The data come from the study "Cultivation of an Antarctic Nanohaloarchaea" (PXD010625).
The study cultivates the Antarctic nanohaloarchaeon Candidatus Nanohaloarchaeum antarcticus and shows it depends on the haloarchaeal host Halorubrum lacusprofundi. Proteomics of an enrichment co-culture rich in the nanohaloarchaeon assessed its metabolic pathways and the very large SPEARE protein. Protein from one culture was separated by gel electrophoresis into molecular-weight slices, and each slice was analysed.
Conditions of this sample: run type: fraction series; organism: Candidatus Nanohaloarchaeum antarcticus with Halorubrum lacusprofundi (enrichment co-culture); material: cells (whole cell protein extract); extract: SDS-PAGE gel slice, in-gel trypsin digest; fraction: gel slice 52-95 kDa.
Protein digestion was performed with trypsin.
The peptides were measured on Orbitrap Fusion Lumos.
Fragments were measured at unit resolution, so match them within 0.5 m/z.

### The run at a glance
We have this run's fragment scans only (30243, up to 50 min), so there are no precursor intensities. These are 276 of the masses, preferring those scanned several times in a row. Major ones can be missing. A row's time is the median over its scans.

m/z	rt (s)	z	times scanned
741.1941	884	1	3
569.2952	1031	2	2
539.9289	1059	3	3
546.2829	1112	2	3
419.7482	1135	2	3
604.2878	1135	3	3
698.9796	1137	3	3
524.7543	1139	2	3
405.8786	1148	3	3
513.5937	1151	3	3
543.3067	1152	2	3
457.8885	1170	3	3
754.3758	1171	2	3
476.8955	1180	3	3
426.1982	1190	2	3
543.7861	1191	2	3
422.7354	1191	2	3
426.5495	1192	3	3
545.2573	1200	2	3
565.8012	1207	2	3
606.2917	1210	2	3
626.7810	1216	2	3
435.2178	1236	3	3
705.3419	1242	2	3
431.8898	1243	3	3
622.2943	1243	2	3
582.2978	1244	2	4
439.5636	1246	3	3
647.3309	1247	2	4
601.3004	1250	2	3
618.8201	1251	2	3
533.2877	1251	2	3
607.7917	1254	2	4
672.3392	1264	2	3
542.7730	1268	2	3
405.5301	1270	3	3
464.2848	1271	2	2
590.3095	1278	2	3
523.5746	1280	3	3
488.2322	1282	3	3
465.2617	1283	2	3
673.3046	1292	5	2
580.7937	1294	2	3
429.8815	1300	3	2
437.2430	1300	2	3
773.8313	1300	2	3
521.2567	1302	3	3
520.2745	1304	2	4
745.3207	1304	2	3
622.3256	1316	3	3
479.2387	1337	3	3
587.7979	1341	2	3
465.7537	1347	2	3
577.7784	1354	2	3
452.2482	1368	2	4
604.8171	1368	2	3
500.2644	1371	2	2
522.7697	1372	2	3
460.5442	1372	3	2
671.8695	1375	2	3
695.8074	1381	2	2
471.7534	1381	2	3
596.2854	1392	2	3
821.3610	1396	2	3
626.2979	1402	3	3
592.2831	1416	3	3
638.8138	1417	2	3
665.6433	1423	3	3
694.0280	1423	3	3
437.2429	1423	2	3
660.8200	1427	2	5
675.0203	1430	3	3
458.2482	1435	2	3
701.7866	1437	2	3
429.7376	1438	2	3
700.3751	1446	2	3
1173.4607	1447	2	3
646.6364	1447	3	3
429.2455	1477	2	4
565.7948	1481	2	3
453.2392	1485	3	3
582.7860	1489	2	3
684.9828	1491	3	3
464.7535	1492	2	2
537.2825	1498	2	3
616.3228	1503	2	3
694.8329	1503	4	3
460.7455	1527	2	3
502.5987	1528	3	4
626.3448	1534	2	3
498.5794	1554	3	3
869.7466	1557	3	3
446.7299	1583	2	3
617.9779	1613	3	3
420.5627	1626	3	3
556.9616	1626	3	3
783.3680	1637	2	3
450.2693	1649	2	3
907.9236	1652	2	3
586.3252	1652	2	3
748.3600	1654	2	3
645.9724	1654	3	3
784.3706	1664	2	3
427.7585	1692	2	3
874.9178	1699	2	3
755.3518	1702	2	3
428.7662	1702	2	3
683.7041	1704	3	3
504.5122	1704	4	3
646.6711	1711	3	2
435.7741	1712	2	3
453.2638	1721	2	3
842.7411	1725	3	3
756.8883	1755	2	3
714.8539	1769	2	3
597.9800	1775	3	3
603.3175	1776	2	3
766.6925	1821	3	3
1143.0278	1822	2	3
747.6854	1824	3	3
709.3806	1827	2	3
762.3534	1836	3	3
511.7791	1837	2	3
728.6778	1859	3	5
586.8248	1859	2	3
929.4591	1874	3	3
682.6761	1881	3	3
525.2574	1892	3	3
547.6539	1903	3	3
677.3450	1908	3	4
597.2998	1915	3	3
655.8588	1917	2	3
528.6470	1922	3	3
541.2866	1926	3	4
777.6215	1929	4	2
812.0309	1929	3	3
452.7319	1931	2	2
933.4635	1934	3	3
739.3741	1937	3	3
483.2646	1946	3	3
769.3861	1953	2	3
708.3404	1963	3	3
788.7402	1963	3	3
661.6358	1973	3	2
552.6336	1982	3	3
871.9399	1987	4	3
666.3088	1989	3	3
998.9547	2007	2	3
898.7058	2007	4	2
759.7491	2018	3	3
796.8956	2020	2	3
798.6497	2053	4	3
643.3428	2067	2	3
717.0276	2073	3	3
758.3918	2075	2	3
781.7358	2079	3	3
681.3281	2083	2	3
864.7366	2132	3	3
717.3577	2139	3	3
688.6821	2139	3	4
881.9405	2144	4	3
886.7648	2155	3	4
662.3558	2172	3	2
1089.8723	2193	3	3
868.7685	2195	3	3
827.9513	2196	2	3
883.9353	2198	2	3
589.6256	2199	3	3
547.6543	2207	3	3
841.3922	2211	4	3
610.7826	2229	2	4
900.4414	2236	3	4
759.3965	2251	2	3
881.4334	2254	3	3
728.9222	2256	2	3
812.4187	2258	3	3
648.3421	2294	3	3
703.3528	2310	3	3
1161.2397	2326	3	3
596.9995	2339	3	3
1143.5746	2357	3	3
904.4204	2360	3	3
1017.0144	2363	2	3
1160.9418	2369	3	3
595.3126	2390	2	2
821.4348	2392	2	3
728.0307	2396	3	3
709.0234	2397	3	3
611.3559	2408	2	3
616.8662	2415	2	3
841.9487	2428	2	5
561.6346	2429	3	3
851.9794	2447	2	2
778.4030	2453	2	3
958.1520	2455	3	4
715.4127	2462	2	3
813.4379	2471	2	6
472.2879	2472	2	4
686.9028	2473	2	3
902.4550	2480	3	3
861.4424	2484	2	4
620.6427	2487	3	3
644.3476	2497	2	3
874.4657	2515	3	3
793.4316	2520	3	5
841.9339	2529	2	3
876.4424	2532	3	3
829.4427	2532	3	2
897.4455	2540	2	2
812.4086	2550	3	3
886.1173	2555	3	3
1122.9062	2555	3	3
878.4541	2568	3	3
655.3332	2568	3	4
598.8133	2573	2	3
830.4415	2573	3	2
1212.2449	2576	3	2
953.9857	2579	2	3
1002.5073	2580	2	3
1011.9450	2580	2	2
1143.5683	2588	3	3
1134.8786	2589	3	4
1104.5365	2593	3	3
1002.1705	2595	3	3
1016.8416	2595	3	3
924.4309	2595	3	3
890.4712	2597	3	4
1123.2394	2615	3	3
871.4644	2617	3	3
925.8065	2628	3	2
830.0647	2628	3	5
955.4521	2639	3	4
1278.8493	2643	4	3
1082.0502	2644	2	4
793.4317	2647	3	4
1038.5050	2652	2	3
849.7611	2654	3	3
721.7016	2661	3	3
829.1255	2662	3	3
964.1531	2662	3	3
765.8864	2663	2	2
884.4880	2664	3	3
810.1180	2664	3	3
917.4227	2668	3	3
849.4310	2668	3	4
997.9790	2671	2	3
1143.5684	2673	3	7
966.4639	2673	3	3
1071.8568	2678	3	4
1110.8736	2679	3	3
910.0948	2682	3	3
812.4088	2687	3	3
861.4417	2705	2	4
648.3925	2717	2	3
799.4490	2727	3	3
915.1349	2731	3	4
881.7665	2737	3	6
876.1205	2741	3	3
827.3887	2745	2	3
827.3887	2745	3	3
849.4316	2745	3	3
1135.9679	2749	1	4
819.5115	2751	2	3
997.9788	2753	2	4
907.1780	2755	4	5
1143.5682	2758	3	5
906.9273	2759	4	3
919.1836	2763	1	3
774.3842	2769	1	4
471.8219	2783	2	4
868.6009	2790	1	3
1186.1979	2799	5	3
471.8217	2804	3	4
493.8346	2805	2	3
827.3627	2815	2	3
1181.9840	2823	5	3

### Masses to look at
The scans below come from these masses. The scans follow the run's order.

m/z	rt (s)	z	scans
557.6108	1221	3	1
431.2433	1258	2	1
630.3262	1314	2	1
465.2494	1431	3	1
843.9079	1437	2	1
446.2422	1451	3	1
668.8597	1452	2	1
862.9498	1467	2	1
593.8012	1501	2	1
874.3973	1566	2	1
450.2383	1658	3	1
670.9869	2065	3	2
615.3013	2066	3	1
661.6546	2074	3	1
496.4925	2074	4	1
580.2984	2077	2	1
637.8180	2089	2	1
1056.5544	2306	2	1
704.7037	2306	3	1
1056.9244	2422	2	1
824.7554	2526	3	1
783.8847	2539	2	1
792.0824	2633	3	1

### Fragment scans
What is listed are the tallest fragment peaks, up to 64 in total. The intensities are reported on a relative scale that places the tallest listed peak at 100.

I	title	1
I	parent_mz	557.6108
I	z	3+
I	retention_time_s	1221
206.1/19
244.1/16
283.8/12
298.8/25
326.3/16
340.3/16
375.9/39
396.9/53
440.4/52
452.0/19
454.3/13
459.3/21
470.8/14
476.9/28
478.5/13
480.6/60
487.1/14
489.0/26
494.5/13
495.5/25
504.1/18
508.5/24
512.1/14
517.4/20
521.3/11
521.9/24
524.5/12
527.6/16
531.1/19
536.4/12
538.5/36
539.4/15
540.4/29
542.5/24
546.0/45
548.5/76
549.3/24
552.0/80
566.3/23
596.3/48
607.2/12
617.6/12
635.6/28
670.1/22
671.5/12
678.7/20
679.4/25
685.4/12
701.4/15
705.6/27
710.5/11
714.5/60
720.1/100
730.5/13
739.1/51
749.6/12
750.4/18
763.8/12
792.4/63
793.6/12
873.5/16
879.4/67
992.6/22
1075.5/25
What each peak is: none
First choice: no confident match

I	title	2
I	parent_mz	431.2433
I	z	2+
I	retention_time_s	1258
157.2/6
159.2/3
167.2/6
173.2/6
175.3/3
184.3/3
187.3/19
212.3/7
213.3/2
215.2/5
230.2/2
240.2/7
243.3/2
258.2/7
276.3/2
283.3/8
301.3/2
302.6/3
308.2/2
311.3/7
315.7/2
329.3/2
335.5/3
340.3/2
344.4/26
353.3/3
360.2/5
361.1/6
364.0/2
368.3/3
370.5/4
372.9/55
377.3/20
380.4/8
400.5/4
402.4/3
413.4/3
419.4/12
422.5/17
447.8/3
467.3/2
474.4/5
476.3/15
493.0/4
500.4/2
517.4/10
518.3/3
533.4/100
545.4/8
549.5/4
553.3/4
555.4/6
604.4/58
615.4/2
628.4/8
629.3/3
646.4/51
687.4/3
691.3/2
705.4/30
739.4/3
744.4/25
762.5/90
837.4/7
What each peak is: 175.3 is y1; 276.3 is y2; 377.3 is y3; 476.3 is y4; 533.4 is y5; 604.4 is y6; 705.4 is y7; 762.5 is y8; 329.3 is b4; 360.2 is y3-NH3; 344.4 is y7-H2O^2+; 744.4 is y8-H2O; 372.9 is y8-H2O^2+; 240.2 is b3-H2O; 311.3 is b4-H2O; 368.3 is b5-H2O; 467.3 is b6-H2O; 230.2 is a3; 301.3 is a4; 422.5 is p-H2O^2+
First choice: VGTAGVTTR (99%)

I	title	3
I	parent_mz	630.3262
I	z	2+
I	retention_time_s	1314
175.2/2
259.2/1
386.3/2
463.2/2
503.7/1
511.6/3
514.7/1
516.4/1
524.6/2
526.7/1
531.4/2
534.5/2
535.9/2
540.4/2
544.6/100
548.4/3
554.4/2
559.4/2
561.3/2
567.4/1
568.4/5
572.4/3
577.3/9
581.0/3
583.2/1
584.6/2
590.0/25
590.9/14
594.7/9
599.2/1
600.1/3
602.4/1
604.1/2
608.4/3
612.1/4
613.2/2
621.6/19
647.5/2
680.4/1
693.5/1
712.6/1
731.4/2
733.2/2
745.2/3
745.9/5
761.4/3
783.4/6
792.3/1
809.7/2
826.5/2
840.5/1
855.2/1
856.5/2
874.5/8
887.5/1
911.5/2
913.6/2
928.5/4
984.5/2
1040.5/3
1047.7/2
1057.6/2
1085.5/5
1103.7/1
What each peak is: 548.4 is y5; 647.5 is y6; 761.4 is y7; 874.5 is y8; 544.6 is y10^2+; 826.5 is b8; 984.5 is b10; 1085.5 is b11; 621.6 is p-H2O^2+
First choice: GDGRLNVNSATR (99%)

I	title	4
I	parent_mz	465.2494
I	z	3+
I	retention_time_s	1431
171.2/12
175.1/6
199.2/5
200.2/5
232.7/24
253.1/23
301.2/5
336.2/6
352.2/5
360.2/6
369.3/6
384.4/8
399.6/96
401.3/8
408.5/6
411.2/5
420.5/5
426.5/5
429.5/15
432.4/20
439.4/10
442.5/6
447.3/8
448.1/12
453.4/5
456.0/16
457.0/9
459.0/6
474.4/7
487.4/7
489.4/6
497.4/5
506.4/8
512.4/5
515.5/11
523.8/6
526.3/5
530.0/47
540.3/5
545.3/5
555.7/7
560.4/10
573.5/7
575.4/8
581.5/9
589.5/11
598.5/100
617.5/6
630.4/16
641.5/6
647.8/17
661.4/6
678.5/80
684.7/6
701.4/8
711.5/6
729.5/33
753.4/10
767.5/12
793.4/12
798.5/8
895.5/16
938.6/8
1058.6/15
What each peak is: 175.1 is y1; 401.3 is y3; 573.5 is y4; 630.4 is y5; 767.5 is y6; 895.5 is y7; 448.1 is y7^2+; 1058.6 is y8; 530.0 is y8^2+; 598.5 is y9^2+; 399.6 is y9^3+; 647.8 is y10^2+; 432.4 is y10^3+; 199.2 is b2; 336.2 is b3; 411.2 is b7^2+; 497.4 is b8^2+; 439.4 is y7-H2O^2+; 589.5 is y9-H2O^2+; 171.2 is a2
First choice: VVHYQHGD[+57.0215]LLR (60%); VVHYQH[+57.0215]GDLLR (15%); none of these (25%)

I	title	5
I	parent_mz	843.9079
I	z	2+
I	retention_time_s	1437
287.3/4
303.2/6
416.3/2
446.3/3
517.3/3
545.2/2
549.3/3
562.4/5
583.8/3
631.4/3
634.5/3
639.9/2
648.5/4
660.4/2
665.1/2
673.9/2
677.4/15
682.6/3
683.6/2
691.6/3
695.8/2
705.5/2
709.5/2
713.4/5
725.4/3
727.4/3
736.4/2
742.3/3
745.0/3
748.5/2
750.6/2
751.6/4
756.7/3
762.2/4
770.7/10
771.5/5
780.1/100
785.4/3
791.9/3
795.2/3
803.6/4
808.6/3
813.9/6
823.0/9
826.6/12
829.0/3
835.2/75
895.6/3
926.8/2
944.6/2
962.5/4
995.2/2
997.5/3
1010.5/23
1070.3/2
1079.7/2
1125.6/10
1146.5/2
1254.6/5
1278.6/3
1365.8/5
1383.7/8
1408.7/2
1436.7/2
What each peak is: 677.4 is y6; 962.5 is y9; 1125.6 is y10; 1254.6 is y11; 1383.7 is y12; 562.4 is b4; 725.4 is b5; 895.6 is b7; 1010.5 is b8; 944.6 is y9-H2O; 416.3 is b3-NH3; 1278.6 is b10-NH3; 1436.7 is b12-NH3; 770.7 is y13^2+ or b13^2+; 835.2 is p-H2O^2+
First choice: FREEYGLDRESASK (99%)

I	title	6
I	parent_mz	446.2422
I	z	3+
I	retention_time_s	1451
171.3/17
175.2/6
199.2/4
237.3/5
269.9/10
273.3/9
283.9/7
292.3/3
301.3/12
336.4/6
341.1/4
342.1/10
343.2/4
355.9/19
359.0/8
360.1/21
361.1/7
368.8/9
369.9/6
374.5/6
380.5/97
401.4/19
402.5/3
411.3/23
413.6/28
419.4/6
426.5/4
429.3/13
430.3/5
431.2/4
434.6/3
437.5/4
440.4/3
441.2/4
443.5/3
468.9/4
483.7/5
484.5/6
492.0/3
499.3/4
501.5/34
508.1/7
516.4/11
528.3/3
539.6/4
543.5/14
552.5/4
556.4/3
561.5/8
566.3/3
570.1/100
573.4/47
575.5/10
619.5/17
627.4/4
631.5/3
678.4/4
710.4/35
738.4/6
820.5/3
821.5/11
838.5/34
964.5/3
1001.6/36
What each peak is: 175.2 is y1; 401.4 is y3; 516.4 is y4; 573.4 is y5; 710.4 is y6; 355.9 is y6^2+; 838.5 is y7; 1001.6 is y8; 501.5 is y8^2+; 570.1 is y9^2+; 380.5 is y9^3+; 619.5 is y10^2+; 413.6 is y10^3+; 199.2 is b2; 336.4 is b3; 627.4 is b5; 821.5 is b7; 468.9 is b8^2+; 556.4 is y5-NH3; 820.5 is y7-H2O; 171.3 is a2; 402.5 is y3 13C
First choice: VVHYQHGDLLR (99%)

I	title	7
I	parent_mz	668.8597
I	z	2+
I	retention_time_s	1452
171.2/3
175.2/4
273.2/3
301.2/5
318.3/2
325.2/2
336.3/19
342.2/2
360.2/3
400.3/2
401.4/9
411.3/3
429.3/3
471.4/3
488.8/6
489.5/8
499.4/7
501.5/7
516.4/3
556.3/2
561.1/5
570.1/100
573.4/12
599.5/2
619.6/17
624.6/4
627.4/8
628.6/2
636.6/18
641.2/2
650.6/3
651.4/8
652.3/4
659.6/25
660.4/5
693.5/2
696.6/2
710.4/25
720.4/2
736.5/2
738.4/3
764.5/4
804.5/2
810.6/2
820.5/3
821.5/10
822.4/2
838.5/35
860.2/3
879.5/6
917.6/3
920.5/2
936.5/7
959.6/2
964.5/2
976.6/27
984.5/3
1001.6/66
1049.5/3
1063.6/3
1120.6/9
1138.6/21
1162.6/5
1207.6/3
The same neutral mass as scan 6, at another charge and at about the same time. Shared peaks include that scan's y3, y4, y5, y6, y7, y8, y9^2+ and y10^2+.
What each peak is: 175.2 is y1; 401.4 is y3; 516.4 is y4; 573.4 is y5; 710.4 is y6; 838.5 is y7; 1001.6 is y8; 1138.6 is y9; 570.1 is y9^2+; 619.6 is y10^2+; 336.3 is b3; 627.4 is b5; 764.5 is b6; 821.5 is b7; 936.5 is b8; 1049.5 is b9; 1162.6 is b10; 556.3 is y5-NH3; 693.5 is y6-NH3; 820.5 is y7-H2O; 984.5 is y8-NH3; 1120.6 is y9-H2O; 318.3 is b3-H2O; 804.5 is b7-NH3; 171.2 is a2; 471.4 is a4; 736.5 is a6; 628.6 is b5 13C; 822.4 is b7 13C
First choice: VVHYQHGDLLR (99%)

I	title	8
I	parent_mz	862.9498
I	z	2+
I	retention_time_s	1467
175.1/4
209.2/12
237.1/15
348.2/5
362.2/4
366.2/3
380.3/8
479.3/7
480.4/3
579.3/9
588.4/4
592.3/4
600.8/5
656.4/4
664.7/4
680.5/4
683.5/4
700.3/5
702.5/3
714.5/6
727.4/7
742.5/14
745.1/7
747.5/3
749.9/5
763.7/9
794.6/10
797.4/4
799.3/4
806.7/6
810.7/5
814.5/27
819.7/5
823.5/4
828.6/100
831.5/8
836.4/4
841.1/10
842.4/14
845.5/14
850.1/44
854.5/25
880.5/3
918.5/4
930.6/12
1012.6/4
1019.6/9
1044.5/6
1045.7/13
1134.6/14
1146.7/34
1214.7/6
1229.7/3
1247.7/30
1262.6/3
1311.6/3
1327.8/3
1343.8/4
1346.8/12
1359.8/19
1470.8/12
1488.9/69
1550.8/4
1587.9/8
What each peak is: 175.1 is y1; 588.4 is y5; 831.5 is y7; 930.6 is y8; 1045.7 is y9; 1146.7 is y10; 1359.8 is y12; 1488.9 is y13; 745.1 is y13^2+; 1587.9 is y14; 794.6 is y14^2+; 237.1 is b2; 366.2 is b3; 579.3 is b5; 1550.8 is b14; 814.5 is y7-NH3; 1470.8 is y13-H2O; 348.2 is b3-H2O; 1247.7 is b11-H2O; 209.2 is a2
First choice: HVENVTDVNEKITAR (99%)

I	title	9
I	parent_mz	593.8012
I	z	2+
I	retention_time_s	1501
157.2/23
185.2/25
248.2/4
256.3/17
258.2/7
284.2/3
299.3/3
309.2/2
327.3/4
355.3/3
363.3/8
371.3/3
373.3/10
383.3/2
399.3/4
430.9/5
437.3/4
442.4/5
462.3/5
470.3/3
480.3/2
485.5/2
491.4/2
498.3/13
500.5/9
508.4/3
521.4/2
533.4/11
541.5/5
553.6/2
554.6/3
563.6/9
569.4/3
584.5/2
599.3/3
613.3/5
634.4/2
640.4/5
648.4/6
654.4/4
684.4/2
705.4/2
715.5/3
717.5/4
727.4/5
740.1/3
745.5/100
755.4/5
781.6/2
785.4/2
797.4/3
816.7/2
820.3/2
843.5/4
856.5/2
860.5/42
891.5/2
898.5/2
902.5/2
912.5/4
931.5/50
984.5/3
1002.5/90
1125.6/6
What each peak is: 248.2 is y2; 363.3 is y3; 462.3 is y4; 533.4 is y5; 648.4 is y6; 745.5 is y7; 373.3 is y7^2+; 860.5 is y8; 430.9 is y8^2+; 931.5 is y9; 1002.5 is y10; 185.2 is b2; 256.3 is b3; 327.3 is b4; 442.4 is b5; 654.4 is b7; 727.4 is y7-H2O; 843.5 is y8-NH3; 984.5 is y10-H2O; 309.2 is b4-H2O; 521.4 is b6-H2O; 157.2 is a2; 299.3 is a4
First choice: ALAADPDAVDTK (99%)

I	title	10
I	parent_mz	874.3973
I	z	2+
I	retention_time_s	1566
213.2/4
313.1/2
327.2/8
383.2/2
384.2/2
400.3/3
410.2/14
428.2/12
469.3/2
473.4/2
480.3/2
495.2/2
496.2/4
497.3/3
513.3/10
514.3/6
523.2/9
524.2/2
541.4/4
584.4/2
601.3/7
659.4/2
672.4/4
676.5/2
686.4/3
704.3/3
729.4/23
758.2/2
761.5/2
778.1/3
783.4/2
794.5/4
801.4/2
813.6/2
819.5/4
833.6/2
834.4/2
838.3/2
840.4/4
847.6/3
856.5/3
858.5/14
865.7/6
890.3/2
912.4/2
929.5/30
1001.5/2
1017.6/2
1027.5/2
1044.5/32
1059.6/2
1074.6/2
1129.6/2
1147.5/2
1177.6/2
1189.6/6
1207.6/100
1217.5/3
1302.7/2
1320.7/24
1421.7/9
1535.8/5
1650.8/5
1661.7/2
What each peak is: 601.3 is y6; 672.4 is y7; 729.4 is y8; 858.5 is y9; 929.5 is y10; 1044.5 is y11; 1207.6 is y12; 1320.7 is y13; 1421.7 is y14; 1535.8 is y15; 1650.8 is y16; 213.2 is b2; 327.2 is b3; 428.2 is b4; 541.4 is b5; 704.3 is b6; 819.5 is b7; 890.3 is b8; 1147.5 is b11; 584.4 is y6-NH3; 840.4 is y9-H2O; 912.4 is y10-NH3; 1027.5 is y11-NH3; 1189.6 is y12-H2O; 1302.7 is y13-H2O; 410.2 is b4-H2O; 686.4 is b6-H2O; 801.4 is b7-H2O; 1001.5 is b9-H2O; 1129.6 is b11-H2O; 1217.5 is b12-NH3; 513.3 is a5; 865.7 is p-H2O^2+
First choice: PDNTIYDAEGASPNGAR (99%)

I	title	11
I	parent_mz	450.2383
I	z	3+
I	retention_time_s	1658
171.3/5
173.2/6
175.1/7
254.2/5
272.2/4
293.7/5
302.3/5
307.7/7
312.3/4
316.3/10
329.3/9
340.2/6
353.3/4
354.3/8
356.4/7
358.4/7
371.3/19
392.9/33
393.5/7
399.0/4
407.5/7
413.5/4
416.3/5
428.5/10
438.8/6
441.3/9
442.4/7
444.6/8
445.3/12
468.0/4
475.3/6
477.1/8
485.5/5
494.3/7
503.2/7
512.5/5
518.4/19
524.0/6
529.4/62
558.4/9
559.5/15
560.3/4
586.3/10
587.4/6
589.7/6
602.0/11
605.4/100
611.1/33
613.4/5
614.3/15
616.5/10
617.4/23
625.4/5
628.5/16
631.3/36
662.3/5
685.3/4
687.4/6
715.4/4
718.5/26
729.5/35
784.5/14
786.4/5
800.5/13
What each peak is: 175.1 is y1; 371.3 is y3; 518.4 is y4; 605.4 is y5; 718.5 is y6; 428.5 is y7^2+; 529.4 is y9^2+; 611.1 is y10^2+; 494.3 is b4; 631.3 is b5; 316.3 is b5^2+; 416.3 is b7^2+; 354.3 is y3-NH3; 602.0 is y10-H2O^2+; 614.3 is b5-NH3
First choice: KYSDHISFPVR (99%)

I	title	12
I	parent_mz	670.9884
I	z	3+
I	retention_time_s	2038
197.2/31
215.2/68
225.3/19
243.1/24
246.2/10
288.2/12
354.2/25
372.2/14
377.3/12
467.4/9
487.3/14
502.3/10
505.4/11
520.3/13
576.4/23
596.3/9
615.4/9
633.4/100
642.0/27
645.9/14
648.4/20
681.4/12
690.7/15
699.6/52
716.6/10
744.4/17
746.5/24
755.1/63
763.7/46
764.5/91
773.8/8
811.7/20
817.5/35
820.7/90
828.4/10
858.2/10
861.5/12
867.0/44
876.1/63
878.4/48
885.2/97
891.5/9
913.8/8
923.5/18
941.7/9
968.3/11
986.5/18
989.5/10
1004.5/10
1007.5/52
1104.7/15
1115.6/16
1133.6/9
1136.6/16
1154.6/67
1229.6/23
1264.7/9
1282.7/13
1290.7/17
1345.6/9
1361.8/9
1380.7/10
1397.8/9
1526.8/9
What each peak is: none
First choice: no peptide assigned

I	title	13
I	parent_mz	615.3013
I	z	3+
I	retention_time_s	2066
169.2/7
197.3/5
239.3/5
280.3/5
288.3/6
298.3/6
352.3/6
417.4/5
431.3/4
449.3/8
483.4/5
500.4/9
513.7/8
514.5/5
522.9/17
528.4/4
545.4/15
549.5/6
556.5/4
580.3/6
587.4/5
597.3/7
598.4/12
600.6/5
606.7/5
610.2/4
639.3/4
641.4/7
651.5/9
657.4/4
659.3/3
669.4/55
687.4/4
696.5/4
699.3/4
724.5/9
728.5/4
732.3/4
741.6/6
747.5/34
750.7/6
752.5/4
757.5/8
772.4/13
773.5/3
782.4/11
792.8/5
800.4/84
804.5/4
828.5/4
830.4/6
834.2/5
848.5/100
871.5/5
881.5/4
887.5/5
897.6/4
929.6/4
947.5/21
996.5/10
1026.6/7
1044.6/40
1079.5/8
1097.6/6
What each peak is: 288.3 is y2; 417.4 is y3; 545.4 is y4; 747.5 is y6; 848.5 is y7; 947.5 is y8; 1044.6 is y9; 522.9 is y9^2+; 239.3 is b2; 352.3 is b3; 483.4 is b4; 669.4 is b6; 800.4 is b7; 897.6 is b8; 449.3 is b8^2+; 996.5 is b9; 1097.6 is b10; 549.5 is b10^2+; 528.4 is y4-NH3; 830.4 is y7-H2O; 929.6 is y8-H2O; 1026.6 is y9-H2O; 580.3 is b5-H2O; 651.5 is b6-H2O; 782.4 is b7-H2O; 1079.5 is b10-H2O; 772.4 is a7; 598.4 is b5 or y5-H2O
First choice: THLMDAMPVTMAQELR (99%)

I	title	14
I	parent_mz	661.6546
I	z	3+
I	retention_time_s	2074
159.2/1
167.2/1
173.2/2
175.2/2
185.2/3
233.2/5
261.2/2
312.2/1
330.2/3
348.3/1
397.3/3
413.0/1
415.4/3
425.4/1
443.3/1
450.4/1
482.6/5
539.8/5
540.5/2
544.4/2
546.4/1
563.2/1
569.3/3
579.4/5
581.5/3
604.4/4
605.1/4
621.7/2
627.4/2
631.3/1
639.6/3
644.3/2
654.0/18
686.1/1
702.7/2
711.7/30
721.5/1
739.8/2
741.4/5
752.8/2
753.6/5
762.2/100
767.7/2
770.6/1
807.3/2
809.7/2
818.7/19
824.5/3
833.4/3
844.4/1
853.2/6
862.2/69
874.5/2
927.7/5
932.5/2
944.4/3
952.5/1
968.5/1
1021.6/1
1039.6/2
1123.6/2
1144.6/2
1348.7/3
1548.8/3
What each peak is: 175.2 is y1; 579.4 is y4; 482.6 is y7^2+; 539.8 is y8^2+; 604.4 is y9^2+; 654.0 is y10^2+; 711.7 is y11^2+; 762.2 is y12^2+; 818.7 is y13^2+; 862.2 is y14^2+; 927.7 is y15^2+; 752.8 is y12-H2O^2+; 544.4 is b5-H2O; 233.2 is a2
First choice: EMSITDVEDRLDEFKR (99%)

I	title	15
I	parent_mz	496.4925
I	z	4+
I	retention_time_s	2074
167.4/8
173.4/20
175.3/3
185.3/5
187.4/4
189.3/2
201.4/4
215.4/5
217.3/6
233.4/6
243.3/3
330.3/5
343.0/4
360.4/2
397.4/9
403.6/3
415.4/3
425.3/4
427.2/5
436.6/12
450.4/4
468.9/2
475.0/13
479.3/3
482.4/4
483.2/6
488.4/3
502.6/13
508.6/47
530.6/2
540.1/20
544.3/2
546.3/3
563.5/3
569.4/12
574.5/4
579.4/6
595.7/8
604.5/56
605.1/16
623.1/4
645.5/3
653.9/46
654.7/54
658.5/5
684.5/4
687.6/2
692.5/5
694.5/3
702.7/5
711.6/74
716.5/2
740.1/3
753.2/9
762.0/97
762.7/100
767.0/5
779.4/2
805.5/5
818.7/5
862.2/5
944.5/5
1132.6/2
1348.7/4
Same neutral mass as scan 14, at another charge and at about the same time. Recurring here: that scan's y7^2+, y8^2+, y9^2+, y10^2+, y11^2+, y12^2+, y13^2+ and y14^2+.
What each peak is: 175.3 is y1; 450.4 is y3; 579.4 is y4; 482.4 is y7^2+; 540.1 is y8^2+; 604.5 is y9^2+; 653.9 is y10^2+; 436.6 is y10^3+; 711.6 is y11^2+; 475.0 is y11^3+; 762.0 is y12^2+; 508.6 is y12^3+; 818.7 is y13^2+; 862.2 is y14^2+; 397.4 is y9-H2O^3+; 753.2 is y12-H2O^2+; 544.3 is b5-H2O; 569.4 is y14-H2O^3+ or y14-NH3^3+
First choice: EMSITDVEDRLDEFKR (99%)

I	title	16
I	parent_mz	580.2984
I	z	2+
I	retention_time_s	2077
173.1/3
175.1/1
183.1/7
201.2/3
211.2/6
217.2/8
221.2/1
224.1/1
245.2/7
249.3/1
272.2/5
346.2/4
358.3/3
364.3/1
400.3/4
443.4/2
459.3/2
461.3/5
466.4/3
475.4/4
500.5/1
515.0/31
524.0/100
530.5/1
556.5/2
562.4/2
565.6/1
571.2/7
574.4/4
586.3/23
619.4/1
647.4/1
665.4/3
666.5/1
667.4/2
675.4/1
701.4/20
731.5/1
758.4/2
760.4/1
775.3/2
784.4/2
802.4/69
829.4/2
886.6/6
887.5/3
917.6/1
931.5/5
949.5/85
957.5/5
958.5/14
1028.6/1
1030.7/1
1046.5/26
What each peak is: 175.1 is y1; 272.2 is y2; 400.3 is y3; 586.3 is y4; 701.4 is y5; 802.4 is y6; 949.5 is y7; 475.4 is y7^2+; 1046.5 is y8; 524.0 is y8^2+; 211.2 is b2; 358.3 is b3; 459.3 is b4; 574.4 is b5; 760.4 is b6; 931.5 is y7-H2O; 466.4 is y7-H2O^2+; 515.0 is y8-H2O^2+; 183.1 is a2; 957.5 is a8
First choice: LPFTDWQPR (99%)

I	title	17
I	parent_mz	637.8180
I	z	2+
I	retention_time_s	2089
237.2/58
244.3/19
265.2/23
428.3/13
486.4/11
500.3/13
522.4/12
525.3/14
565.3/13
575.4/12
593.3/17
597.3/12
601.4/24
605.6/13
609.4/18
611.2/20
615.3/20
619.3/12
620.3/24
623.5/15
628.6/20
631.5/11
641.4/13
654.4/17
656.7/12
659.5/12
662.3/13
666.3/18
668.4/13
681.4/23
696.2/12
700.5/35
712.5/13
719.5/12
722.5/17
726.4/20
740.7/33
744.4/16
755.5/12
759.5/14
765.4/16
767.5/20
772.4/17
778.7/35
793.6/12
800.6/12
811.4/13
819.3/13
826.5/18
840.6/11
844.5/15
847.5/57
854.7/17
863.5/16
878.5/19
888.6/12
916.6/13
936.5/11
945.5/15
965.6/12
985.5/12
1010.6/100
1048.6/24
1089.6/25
What each peak is: 244.3 is y2; 486.4 is y4; 601.4 is y5; 700.5 is y6; 847.5 is y7; 1010.6 is y8; 265.2 is b2; 428.3 is b3; 575.4 is b4; 237.2 is a2
First choice: TYYFVDELPK (85%); none of these (15%)

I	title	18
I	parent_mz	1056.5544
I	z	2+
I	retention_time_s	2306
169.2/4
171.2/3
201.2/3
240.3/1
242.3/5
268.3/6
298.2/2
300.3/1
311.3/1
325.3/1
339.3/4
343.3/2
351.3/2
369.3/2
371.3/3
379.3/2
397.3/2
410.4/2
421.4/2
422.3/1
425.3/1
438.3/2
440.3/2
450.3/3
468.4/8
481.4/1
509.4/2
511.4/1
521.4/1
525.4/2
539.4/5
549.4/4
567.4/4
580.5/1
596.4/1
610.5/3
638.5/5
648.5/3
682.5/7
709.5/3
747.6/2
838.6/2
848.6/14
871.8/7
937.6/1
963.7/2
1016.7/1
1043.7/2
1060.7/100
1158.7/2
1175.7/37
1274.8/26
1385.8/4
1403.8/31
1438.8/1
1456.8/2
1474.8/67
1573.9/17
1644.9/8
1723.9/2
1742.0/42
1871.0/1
What each peak is: 421.4 is y3; 549.4 is y4; 648.5 is y5; 747.6 is y6; 848.6 is y7; 963.7 is y8; 1060.7 is y9; 1175.7 is y10; 1274.8 is y11; 1403.8 is y12; 1474.8 is y13; 1573.9 is y14; 1644.9 is y15; 1742.0 is y16; 871.8 is y16^2+; 171.2 is b2; 242.3 is b3; 371.3 is b4; 468.4 is b5; 539.4 is b6; 638.5 is b7; 709.5 is b8; 838.6 is b9; 937.6 is b10; 1043.7 is y9-NH3; 1158.7 is y10-NH3; 1385.8 is y12-H2O; 1456.8 is y13-H2O; 450.3 is b5-H2O; 521.4 is b6-H2O; 343.3 is a4; 440.3 is a5; 610.5 is a7
First choice: GIAEPAVAEVDPDTVVQFVR (99%)

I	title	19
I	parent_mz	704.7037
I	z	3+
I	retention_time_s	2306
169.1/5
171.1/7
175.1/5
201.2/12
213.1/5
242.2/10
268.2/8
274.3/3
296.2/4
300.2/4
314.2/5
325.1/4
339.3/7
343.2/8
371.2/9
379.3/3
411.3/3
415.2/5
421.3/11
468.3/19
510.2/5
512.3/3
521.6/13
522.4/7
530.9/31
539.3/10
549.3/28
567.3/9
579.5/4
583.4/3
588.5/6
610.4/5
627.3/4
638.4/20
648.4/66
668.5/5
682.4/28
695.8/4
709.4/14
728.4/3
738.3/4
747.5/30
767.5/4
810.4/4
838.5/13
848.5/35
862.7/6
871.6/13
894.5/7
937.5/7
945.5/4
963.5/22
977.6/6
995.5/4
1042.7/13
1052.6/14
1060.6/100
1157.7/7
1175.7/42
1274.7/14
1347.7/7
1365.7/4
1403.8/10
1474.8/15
The same neutral mass as scan 18, in a different charge state and at about the same time. Shared peaks include that scan's y7, y8, y9, y10, y11, y12, y13 and y16^2+.
What each peak is: 175.1 is y1; 274.3 is y2; 421.3 is y3; 549.3 is y4; 648.4 is y5; 747.5 is y6; 848.5 is y7; 963.5 is y8; 1060.6 is y9; 530.9 is y9^2+; 1175.7 is y10; 588.5 is y10^2+; 1274.7 is y11; 1403.8 is y12; 1474.8 is y13; 871.6 is y16^2+; 171.1 is b2; 242.2 is b3; 371.2 is b4; 468.3 is b5; 539.3 is b6; 638.4 is b7; 709.4 is b8; 838.5 is b9; 937.5 is b10; 1052.6 is b11; 1365.7 is b14; 945.5 is y8-H2O; 1042.7 is y9-H2O; 1157.7 is y10-H2O; 579.5 is y10-H2O^2+; 1347.7 is b14-H2O; 343.2 is a4; 610.4 is a7; 810.4 is a9
First choice: GIAEPAVAEVDPDTVVQFVR (99%)

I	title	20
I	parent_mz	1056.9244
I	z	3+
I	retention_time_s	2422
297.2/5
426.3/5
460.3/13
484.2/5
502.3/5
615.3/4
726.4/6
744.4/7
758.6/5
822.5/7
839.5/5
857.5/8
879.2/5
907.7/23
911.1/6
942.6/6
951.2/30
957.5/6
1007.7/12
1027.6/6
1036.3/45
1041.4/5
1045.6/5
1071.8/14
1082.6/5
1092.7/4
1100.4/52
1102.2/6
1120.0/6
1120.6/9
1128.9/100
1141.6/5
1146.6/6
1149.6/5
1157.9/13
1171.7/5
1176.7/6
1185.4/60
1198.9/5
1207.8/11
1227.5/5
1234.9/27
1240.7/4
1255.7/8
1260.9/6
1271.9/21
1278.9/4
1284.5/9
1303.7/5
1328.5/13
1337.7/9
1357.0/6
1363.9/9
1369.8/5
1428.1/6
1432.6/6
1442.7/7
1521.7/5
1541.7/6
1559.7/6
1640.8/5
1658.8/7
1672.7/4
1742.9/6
What each peak is: none
First choice: no peptide assigned

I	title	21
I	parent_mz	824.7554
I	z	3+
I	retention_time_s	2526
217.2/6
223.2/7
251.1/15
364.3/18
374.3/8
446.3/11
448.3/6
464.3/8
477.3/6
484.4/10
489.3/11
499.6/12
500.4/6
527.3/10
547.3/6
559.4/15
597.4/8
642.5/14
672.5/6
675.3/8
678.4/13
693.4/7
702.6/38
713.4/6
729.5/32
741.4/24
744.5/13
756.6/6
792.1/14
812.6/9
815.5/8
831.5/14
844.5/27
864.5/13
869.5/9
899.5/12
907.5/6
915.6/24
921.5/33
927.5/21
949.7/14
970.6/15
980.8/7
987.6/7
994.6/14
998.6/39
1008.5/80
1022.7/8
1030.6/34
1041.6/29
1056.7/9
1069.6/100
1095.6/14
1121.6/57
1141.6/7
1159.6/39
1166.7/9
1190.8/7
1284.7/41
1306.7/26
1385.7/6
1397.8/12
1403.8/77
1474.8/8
What each peak is: 446.3 is y4; 559.4 is y5; 672.5 is y6; 729.5 is y7; 844.5 is y8; 915.6 is y9; 1030.6 is y10; 1159.6 is y11; 1306.7 is y12; 1403.8 is y13; 702.6 is y13^2+; 1474.8 is y14; 527.3 is b4; 642.5 is b5; 741.4 is b6; 927.5 is b7; 464.3 is b7^2+; 998.6 is b8; 1069.6 is b9; 1166.7 is b10; 1141.6 is y11-H2O; 1385.7 is y13-H2O; 693.4 is y13-H2O^2+; 899.5 is a7; 970.6 is a8; 1041.6 is a9
First choice: IRQEDVWAAPFEDADGLIASLR (99%)

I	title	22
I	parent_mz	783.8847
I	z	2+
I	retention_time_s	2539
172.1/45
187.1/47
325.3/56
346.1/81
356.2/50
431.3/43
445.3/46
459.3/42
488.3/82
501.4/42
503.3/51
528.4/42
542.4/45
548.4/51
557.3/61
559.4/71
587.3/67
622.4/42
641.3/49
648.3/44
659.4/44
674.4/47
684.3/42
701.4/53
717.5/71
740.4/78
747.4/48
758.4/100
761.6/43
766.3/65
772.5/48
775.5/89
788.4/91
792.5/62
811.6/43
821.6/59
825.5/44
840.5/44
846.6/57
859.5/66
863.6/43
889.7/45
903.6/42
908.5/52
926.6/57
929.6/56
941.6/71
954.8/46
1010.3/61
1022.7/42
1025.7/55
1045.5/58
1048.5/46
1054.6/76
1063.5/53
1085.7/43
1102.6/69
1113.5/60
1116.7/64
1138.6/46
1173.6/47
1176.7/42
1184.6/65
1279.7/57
What each peak is: none
First choice: unknown

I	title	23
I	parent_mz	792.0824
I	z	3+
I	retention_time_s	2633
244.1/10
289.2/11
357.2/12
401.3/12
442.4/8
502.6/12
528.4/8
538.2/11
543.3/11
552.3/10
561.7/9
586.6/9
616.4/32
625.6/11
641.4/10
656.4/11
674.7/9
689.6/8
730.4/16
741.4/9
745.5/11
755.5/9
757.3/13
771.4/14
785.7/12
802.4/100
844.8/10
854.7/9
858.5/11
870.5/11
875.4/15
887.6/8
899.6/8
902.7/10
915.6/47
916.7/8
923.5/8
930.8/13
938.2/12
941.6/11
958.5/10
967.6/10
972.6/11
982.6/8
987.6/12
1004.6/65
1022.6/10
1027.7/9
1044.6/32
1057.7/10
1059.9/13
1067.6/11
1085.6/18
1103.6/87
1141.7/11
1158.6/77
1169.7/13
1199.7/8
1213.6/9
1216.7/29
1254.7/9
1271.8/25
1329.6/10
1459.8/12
What each peak is: 289.2 is y3; 616.4 is y6; 802.4 is y7; 915.6 is y8; 1044.6 is y9; 1158.6 is y10; 1271.8 is y11; 1004.6 is b9; 1103.6 is b10; 552.3 is b10^2+; 1216.7 is b11; 1459.8 is b13; 1141.7 is y10-NH3; 1254.7 is y11-NH3; 1085.6 is b10-H2O; 543.3 is b5-H2O or b10-H2O^2+; 730.4 is b13^2+ or b7-NH3; 916.7 is y8 13C
First choice: MKVTTEGE[+57.0215]AVINELWDVIAAK (30%); MKVTTE[+57.0215]GEAVINELWDVIAAK (25%); [+57.0215]-MKVTTEGEAVINELWDVIAAK (5%); none of these (40%)

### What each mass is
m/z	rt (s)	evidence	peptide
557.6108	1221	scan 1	unknown
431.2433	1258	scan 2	VGTAGVTTR
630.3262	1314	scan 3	GDGRLNVNSATR
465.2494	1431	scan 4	VVHYQHGD[+57.0215]LLR (uncertain)
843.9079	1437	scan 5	FREEYGLDRESASK
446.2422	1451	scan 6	VVHYQHGDLLR
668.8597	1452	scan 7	VVHYQHGDLLR
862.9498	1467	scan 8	HVENVTDVNEKITAR
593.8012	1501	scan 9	ALAADPDAVDTK
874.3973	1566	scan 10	PDNTIYDAEGASPNGAR
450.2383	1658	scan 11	KYSDHISFPVR
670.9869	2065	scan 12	unknown
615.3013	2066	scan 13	THLMDAMPVTMAQELR
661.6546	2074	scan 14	EMSITDVEDRLDEFKR
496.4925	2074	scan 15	EMSITDVEDRLDEFKR
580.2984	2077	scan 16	LPFTDWQPR
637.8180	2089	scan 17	TYYFVDELPK
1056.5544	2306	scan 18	GIAEPAVAEVDPDTVVQFVR
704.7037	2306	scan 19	GIAEPAVAEVDPDTVVQFVR
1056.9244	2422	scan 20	unknown
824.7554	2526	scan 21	IRQEDVWAAPFEDADGLIASLR
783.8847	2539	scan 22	unknown
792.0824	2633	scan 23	MKVTTEGE[+57.0215]AVINELWDVIAAK (only a guess)